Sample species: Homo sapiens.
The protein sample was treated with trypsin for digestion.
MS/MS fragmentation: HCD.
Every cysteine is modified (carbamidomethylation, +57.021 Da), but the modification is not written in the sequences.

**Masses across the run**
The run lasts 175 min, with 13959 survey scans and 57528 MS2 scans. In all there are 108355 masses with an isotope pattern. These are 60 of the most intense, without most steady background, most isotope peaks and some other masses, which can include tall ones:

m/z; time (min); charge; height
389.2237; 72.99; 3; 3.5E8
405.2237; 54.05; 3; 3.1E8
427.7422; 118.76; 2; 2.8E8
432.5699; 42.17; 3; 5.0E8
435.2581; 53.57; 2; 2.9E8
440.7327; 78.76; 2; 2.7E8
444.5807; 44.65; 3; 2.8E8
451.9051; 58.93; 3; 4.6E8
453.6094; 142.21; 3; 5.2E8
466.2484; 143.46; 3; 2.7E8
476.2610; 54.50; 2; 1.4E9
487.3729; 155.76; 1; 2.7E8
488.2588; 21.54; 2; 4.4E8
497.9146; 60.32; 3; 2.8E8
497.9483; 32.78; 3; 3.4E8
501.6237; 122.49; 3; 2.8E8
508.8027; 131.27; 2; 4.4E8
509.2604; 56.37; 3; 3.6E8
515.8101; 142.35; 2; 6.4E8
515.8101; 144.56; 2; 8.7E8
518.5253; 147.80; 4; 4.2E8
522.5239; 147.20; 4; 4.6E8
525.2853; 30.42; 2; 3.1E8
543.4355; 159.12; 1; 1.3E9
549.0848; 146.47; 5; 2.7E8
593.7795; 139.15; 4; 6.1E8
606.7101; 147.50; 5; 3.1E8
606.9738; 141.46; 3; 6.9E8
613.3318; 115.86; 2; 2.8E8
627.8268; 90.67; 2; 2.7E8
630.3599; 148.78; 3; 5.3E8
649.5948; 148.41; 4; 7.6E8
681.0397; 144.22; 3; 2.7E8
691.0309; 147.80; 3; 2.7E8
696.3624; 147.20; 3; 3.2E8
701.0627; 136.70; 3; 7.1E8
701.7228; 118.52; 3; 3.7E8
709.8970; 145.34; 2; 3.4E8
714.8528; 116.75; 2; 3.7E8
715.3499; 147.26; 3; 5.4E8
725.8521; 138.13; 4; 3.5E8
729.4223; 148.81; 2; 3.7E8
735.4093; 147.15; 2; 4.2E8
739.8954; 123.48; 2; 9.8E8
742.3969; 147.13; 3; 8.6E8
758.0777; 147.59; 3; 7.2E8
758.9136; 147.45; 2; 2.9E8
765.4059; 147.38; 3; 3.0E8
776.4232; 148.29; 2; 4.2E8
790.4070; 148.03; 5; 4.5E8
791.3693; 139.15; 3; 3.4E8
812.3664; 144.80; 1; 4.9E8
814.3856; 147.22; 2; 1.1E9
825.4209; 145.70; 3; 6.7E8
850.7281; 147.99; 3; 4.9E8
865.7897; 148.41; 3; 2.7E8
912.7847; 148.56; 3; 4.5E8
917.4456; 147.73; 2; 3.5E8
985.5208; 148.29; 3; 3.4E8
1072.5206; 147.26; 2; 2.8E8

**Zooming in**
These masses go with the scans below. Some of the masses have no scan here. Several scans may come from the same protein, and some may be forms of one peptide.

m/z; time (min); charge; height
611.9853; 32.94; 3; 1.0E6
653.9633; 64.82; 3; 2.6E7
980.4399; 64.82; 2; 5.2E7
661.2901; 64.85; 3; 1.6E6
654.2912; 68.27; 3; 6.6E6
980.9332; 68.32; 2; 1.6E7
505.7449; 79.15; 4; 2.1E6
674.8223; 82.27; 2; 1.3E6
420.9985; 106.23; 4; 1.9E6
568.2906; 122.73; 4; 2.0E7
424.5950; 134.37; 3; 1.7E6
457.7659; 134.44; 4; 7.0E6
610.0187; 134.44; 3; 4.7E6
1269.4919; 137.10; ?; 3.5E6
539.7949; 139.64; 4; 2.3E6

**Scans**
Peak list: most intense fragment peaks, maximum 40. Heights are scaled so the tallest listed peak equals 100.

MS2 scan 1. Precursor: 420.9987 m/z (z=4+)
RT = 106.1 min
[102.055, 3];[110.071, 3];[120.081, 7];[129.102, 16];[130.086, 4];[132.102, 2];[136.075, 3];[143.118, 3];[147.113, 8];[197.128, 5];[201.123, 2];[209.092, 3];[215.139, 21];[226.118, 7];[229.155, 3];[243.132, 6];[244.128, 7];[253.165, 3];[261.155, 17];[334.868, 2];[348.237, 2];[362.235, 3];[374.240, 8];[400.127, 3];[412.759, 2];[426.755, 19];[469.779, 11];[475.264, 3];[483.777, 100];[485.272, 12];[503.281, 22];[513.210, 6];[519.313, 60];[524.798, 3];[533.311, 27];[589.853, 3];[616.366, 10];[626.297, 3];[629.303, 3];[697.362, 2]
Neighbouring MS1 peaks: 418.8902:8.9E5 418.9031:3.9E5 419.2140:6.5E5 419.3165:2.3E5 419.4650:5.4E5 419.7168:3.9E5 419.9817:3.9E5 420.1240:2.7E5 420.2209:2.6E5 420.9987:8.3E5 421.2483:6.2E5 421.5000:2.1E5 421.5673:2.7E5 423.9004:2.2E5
Top candidate: IRPRSLENVLEINK (99%)
Assigned peaks: imm. E (102.055); y1-H2O (129.102); y1-NH3 (130.086); y1 (147.113); internal SL (201.123); internal LE-CO (215.139); internal LE (243.132); y2-NH3 (244.128); b2-NH3 (253.165); y2 (261.155); b6++ (362.235); y3 (374.240); b7++ (426.755); b8-NH3++ (475.264); b8++ (483.777); y4-H2O (485.272); y4 (503.281); b9-NH3++ (524.798); b9++ (533.311); b10++ (589.853); y5 (616.366); internal PRSLEN (697.362)

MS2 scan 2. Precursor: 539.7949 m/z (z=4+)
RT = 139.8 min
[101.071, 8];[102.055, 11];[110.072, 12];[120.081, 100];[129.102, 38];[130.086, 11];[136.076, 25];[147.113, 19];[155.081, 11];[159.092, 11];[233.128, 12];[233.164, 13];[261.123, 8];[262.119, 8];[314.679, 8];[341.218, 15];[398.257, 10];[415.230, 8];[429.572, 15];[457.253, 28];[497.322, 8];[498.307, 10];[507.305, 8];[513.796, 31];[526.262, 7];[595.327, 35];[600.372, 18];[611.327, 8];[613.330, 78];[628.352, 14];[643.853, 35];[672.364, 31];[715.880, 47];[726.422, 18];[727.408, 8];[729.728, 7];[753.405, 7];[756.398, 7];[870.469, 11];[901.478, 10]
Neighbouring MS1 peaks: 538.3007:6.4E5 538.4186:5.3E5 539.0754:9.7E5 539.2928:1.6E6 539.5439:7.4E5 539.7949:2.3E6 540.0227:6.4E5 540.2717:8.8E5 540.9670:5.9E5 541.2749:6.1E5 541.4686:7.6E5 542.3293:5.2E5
Top candidate: RVIEDLSGPYIWVPARER (99%)
Assigned peaks: imm. E (102.055); b2-NH3++ (120.081); imm. Y (136.076); internal GP (155.081); imm. W (159.092); internal PY-CO (233.128); internal PY (261.123); y5++ (314.679); y10+++ (429.572); y7++ (457.253); b4 (498.307); y8++ (513.796); y9++ (595.327); y5-NH3 (611.327); b5 (613.330); y5 (628.352); y10++ (643.853); y11++ (672.364); y12++ (715.880); b13-NH3++ (756.398); b8 (870.469)

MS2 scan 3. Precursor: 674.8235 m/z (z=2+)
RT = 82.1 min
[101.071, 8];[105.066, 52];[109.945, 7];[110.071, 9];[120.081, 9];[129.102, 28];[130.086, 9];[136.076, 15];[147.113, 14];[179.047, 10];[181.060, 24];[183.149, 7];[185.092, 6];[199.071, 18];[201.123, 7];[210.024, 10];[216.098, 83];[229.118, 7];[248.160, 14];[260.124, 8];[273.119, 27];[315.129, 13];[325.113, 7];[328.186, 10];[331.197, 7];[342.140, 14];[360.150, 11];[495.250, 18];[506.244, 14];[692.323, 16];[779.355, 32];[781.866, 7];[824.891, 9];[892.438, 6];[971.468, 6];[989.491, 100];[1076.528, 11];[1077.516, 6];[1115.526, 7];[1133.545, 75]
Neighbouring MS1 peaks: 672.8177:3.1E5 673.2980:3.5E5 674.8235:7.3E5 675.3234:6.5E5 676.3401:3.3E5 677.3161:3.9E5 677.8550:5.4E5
Top candidate: SQGSPLSWEETK (99%)
Assigned peaks: imm. Q (101.071); y1-H2O (129.102); y1-NH3 (130.086); y1 (147.113); internal SP (185.092); b2-NH3 (199.071); internal LS (201.123); b2 (216.098); y2 (248.160); b3 (273.119); b4-H2O (342.140); b4 (360.150); y8++ (495.250); y4 (506.244); y5 (692.323); y6 (779.355); y7 (892.438); y8 (989.491); y9 (1076.528); y10-H2O (1115.526); y10 (1133.545)

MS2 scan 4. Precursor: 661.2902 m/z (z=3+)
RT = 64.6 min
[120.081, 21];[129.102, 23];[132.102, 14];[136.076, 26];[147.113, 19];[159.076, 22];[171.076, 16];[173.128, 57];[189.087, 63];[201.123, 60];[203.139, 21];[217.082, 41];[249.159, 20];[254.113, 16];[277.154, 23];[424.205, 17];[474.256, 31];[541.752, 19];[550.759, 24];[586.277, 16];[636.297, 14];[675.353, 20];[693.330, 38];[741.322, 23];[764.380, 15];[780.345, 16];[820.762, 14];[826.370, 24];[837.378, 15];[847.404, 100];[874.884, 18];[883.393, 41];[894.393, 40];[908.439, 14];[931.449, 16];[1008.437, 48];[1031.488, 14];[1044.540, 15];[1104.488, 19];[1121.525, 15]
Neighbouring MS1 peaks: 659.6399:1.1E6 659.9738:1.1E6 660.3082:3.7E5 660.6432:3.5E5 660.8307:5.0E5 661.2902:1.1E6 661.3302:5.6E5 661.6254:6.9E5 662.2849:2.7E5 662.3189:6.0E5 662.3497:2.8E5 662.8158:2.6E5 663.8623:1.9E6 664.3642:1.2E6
Top candidate: SENGLEFTSSGSANTETTK with a sodium ion in place of a proton (+21.982 Da) (unlocalised) (40%); else anything else (60%)
Assigned peaks: imm. F (120.081); y1-H2O (129.102); y1 (147.113); a2 (189.087); b2 (217.082); y11++ (541.752); y14++ (741.322); y7 (764.380); y16++ (826.370); y17-NH3++ (874.884); y17++ (883.393); y9 (908.439)

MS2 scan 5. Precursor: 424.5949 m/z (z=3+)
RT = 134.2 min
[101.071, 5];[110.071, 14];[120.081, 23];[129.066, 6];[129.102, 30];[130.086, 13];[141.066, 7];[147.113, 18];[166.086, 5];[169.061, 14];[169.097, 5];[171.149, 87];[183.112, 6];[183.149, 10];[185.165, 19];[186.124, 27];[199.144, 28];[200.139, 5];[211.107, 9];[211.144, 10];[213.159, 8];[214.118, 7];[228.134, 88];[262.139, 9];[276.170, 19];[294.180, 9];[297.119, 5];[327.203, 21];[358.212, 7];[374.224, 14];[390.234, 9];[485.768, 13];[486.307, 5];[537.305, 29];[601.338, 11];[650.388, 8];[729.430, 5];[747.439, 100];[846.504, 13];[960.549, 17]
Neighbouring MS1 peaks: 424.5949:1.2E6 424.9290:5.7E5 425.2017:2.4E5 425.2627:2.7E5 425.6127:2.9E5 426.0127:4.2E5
Top candidate: VVINVPIFKDK (99%)
Assigned peaks: imm. F (120.081); y1-H2O (129.102); y1-NH3 (130.086); y1 (147.113); a2 (171.149); internal PI-CO (183.149); internal VI-CO (185.165); internal NV-CO (186.124); b2 (199.144); internal IN-CO (200.139); internal PI (211.144); internal VI (213.159); internal NV (214.118); internal IN (228.134); y2 (262.139); internal FK (276.170); internal VIN (327.203); internal PIF (358.212); y6++ (374.224); y3 (390.234); internal PIFK (486.307); y4 (537.305); internal PIFKD (601.338); y5 (650.388); y6-H2O (729.430); y6 (747.439); y7 (846.504); y8 (960.549)

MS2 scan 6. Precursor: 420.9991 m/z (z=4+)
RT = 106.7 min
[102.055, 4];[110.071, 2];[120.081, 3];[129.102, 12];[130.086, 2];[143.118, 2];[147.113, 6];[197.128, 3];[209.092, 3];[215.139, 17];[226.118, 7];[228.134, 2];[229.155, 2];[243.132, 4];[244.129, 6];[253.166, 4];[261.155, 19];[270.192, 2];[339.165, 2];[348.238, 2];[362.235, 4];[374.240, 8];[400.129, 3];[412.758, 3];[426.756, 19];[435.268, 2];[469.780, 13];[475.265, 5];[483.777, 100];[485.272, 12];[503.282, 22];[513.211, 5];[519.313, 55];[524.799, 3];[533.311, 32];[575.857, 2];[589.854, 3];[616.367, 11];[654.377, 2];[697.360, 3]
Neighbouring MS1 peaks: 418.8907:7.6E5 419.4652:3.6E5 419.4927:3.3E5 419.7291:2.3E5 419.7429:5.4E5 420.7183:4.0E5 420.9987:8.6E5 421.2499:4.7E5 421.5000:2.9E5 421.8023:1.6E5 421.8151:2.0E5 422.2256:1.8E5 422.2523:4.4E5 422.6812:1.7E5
Same precursor as scan 1. Recurring here: that scan's b8++, b9++, b10++, y1, y2, y3, y4 and y5.
Top candidate: IRPRSLENVLEINK (99%)
Assigned peaks: imm. E (102.055); y1-H2O (129.102); y1-NH3 (130.086); y1 (147.113); internal LE-CO (215.139); internal IN (228.134); internal LE (243.132); y2-NH3 (244.129); b2-NH3 (253.166); y2 (261.155); b2 (270.192); b6++ (362.235); y3 (374.240); b7++ (426.756); b8-NH3++ (475.265); b8++ (483.777); y4-H2O (485.272); y4 (503.282); b9-NH3++ (524.799); b9++ (533.311); b10++ (589.854); y5 (616.367); b11++ (654.377); internal PRSLEN (697.360)

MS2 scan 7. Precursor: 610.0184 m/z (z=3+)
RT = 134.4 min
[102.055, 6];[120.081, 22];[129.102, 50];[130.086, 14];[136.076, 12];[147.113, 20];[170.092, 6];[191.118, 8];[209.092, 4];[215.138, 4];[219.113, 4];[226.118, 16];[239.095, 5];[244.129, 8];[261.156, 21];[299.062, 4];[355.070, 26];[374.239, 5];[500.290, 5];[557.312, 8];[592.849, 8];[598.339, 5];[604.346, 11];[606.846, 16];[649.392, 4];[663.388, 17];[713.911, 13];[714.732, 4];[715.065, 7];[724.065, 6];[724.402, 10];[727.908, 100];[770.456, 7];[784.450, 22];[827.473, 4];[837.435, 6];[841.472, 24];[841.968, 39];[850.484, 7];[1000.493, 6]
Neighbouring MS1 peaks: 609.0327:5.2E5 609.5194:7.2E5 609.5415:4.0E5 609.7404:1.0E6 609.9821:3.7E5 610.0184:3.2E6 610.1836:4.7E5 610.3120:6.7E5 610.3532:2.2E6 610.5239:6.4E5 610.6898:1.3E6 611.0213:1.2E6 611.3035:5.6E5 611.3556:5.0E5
Relative to scan 6, the neutral mass is about 147.07 Da heavier. The peaks in common include scan 6's y1 and y3. Shifted by that mass, divided by the ion's charge: scan 6's b7++ to 500.290 (b8++ here), b8++ to 557.312 (b9++ here), b9++ to 606.846 (b10++ here), b10++ to 663.388 (b11++ here), b11++ to 727.908 (b12++ here).
Top candidate: FIRPRSLENVLEINK (99%)
Assigned peaks: imm. E (102.055); imm. F (120.081); y1-H2O (129.102); y1-NH3 (130.086); y1 (147.113); y2-NH3 (244.129); y3 (374.239); b8++ (500.290); b9++ (557.312); precursor-NH3+++ (604.346); b10++ (606.846); b11++ (663.388); b12++ (727.908); b13++ (784.450); b14++ (841.472); b14++ 13C (841.968)

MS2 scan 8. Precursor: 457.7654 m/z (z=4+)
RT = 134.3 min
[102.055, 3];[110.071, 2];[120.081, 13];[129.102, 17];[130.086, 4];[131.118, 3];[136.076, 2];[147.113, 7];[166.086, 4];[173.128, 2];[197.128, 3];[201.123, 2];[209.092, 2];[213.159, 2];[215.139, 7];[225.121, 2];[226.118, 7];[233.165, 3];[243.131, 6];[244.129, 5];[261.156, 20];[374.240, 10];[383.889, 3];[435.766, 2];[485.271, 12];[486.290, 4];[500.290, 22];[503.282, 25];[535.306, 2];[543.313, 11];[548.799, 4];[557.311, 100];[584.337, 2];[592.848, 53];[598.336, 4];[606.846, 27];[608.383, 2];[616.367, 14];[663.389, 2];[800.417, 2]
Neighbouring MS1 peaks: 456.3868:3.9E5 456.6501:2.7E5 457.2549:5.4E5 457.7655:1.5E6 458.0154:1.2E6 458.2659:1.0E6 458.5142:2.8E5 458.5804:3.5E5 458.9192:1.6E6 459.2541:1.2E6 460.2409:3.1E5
Same neutral mass as scan 7, in a different charge state and at about the same time. Recurring here: scan 7's b8++, b9++, b10++, b11++, y1 and y3.
Top candidate: FIRPRSLENVLEINK (99%)
Assigned peaks: imm. E (102.055); imm. F (120.081); y1-H2O (129.102); y1-NH3 (130.086); y1 (147.113); internal SL-CO (173.128); internal SL (201.123); internal VL (213.159); internal LE-CO (215.139); internal LE-H2O (225.121); a2 (233.165); internal LE (243.131); y2-NH3 (244.129); y3 (374.240); b7++ (435.766); y4-H2O (485.271); b8++ (500.290); y4 (503.282); b9-NH3++ (548.799); b9++ (557.311); b10-NH3++ (598.336); b10++ (606.846); y5 (616.367); b11++ (663.389)

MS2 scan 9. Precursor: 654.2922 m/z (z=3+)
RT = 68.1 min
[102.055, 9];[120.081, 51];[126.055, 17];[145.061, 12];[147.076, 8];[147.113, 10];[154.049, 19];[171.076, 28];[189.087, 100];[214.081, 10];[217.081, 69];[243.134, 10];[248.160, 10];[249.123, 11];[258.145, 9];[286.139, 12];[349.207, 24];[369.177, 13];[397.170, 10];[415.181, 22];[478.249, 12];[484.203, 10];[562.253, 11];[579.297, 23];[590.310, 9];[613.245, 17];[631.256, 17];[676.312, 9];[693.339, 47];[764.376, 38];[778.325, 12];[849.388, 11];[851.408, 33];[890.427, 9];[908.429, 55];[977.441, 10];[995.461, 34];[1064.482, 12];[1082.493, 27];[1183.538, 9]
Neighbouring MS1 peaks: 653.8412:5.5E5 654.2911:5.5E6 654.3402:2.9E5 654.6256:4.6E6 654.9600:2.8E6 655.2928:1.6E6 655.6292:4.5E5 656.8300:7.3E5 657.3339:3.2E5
Top candidate: SEN[Deamidated]GLEFTSSGSANTETTK (95%)
Assigned peaks: imm. E (102.055); imm. F (120.081); internal SG (145.061); y1 (147.113); a2 (189.087); b2 (217.081); internal LE (243.134); y2 (248.160); internal FT (249.123); internal N[Deamidated]GL (286.139); y3 (349.207); internal EN[Deamidated]GL (415.181); y4 (478.249); b5-H2O (484.203); y5 (579.297); b6-H2O (613.245); b6 (631.256); y6-NH3 (676.312); y6 (693.339); y7 (764.376); b7 (778.325); y8 (851.408); y9-H2O (890.427); y9 (908.429); y10 (995.461); y11-H2O (1064.482); y11 (1082.493); y12 (1183.538)

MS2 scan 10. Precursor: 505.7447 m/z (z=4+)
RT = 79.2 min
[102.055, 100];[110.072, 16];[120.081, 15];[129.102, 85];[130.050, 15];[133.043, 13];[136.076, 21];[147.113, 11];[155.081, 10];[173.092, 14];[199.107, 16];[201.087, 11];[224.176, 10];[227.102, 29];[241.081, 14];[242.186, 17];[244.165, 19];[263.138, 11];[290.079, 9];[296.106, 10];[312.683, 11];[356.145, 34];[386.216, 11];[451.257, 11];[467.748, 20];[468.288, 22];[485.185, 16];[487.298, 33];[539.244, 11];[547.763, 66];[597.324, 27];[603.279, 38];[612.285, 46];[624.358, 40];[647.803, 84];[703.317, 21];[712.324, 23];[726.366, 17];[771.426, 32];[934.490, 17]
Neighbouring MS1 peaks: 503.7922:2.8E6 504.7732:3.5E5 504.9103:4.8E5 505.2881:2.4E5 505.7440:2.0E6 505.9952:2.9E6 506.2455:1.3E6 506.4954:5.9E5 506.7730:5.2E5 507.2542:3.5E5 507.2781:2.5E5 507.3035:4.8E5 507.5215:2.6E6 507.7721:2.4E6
Top candidate: KLPEEEAECYFHSRPK (99%)
Assigned peaks: imm. E (102.055); imm. H (110.072); imm. F (120.081); y1-H2O (129.102); imm. C(cam) (133.043); imm. Y (136.076); y1 (147.113); internal EA-CO (173.092); internal PE-CO (199.107); internal EA (201.087); b2-H2O (224.176); internal PE (227.102); b2 (242.186); y2 (244.165); internal EC (290.079); y5++ (312.683); internal PEE (356.145); y6++ (386.216); b4-NH3 (451.257); y7++ (467.748); internal PEEE (485.185); y4 (487.298); y8++ (547.763); b5 (597.324); y9-H2O++ (603.279); y9++ (612.285); y5 (624.358); y10++ (647.803); y11-H2O++ (703.317); y11++ (712.324); b6 (726.366); y6 (771.426); y7 (934.490)

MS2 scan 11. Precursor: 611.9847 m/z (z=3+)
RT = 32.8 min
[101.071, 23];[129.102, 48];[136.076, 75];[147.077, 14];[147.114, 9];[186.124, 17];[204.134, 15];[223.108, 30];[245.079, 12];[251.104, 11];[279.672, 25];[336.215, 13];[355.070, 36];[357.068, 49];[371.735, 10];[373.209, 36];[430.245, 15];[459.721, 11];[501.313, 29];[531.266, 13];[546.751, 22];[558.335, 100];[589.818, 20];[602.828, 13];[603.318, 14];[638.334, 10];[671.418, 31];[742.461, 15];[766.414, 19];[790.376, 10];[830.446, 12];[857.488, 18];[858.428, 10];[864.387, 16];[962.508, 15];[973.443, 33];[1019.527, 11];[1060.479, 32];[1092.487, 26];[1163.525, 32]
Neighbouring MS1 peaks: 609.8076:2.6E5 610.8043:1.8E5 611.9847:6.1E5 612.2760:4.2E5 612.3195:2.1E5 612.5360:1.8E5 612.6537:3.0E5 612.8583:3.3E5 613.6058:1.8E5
Top candidate: SSQGSRSSSLDALGPTRK (99%)
Assigned peaks: imm. Q (101.071); y1-H2O (129.102); a2 (147.077); y1 (147.114); y5++ (279.672); y6++ (336.215); y7++ (371.735); y4 (501.313); b11++ (546.751); y5 (558.335); y6 (671.418); y7 (742.461); y15++ (766.414); y16++ (830.446); y8 (857.488); b9 (864.387); b11 (1092.487); b12 (1163.525)

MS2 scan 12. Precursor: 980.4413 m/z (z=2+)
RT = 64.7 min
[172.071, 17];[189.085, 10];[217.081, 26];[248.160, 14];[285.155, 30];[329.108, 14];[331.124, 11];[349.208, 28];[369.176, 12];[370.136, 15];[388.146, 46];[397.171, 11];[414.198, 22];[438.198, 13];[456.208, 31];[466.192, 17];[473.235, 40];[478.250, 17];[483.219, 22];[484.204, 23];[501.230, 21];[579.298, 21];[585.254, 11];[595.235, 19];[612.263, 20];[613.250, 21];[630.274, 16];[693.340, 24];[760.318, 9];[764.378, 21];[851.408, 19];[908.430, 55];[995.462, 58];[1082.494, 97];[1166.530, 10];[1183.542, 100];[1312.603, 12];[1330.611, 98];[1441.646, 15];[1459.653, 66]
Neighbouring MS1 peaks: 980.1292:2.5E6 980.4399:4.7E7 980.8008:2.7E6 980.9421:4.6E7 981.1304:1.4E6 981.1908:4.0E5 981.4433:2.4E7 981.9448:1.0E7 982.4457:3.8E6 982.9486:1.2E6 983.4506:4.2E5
Relative to scan 9, this peptide measures about 0.99 Da lighter. Shared peaks include that scan's y5, y6, y7, y8, y9, y10, y11 and y12. Shifted by that mass: that scan's b6 to 630.274.
Top candidate: SENGLEFTSSGSANTETTK (99%)
Assigned peaks: internal NG (172.071); a2 (189.085); b2 (217.081); y2 (248.160); internal NGL (285.155); b3 (331.124); y3 (349.208); b4-H2O (370.136); b4 (388.146); internal ENGL (414.198); a5 (473.235); y4 (478.250); b5-H2O (483.219); b5-NH3 (484.204); b5 (501.230); y5 (579.298); b6-H2O (612.263); b6-NH3 (613.250); b6 (630.274); y6 (693.340); b7-NH3 (760.318); y7 (764.378); y8 (851.408); y9 (908.430); y10 (995.462); y11 (1082.494); y12 (1183.542); y13-H2O (1312.603); y13 (1330.611); y14-H2O (1441.646); y14 (1459.653)

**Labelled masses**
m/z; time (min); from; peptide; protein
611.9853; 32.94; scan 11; SSQGSRSSSLDALGPTRK; C1orf198
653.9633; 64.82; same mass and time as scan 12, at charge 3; SENGLEFTSSGSANTETTK; VDAC1
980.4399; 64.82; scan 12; SENGLEFTSSGSANTETTK; VDAC1
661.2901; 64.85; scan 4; SENGLEFTSSGSANTETTK with a sodium ion in place of a proton (+21.982 Da) (unlocalised) (only a guess); VDAC1, if the peptide is right
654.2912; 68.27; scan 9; SEN[Deamidated]GLEFTSSGSANTETTK; VDAC1
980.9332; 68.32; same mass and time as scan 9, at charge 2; SEN[Deamidated]GLEFTSSGSANTETTK; VDAC1
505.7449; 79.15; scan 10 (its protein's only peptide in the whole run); KLPEEEAECYFHSRPK; PNPO (rests on one peptide)
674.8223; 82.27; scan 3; SQGSPLSWEETK; GCLC
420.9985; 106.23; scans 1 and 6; IRPRSLENVLEINK; DLG4
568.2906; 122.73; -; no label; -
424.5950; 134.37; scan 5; VVINVPIFKDK; GCLC
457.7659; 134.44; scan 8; FIRPRSLENVLEINK; DLG4
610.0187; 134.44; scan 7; FIRPRSLENVLEINK; DLG4
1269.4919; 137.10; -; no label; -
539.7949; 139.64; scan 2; RVIEDLSGPYIWVPARER; DLG4

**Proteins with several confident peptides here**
- Scans 1, 2, 6, 7 and 8: 3 peptides of Disks large homolog 4 (DLG4, P78352). These scans cover residues 649-663 and 706-723 of its 724 residues.
- Scans 3 and 5: 2 peptides of Glutamate--cysteine ligase catalytic subunit (GCLC, P48506). These scans cover residues 5-16 and 201-211 of its 637 residues.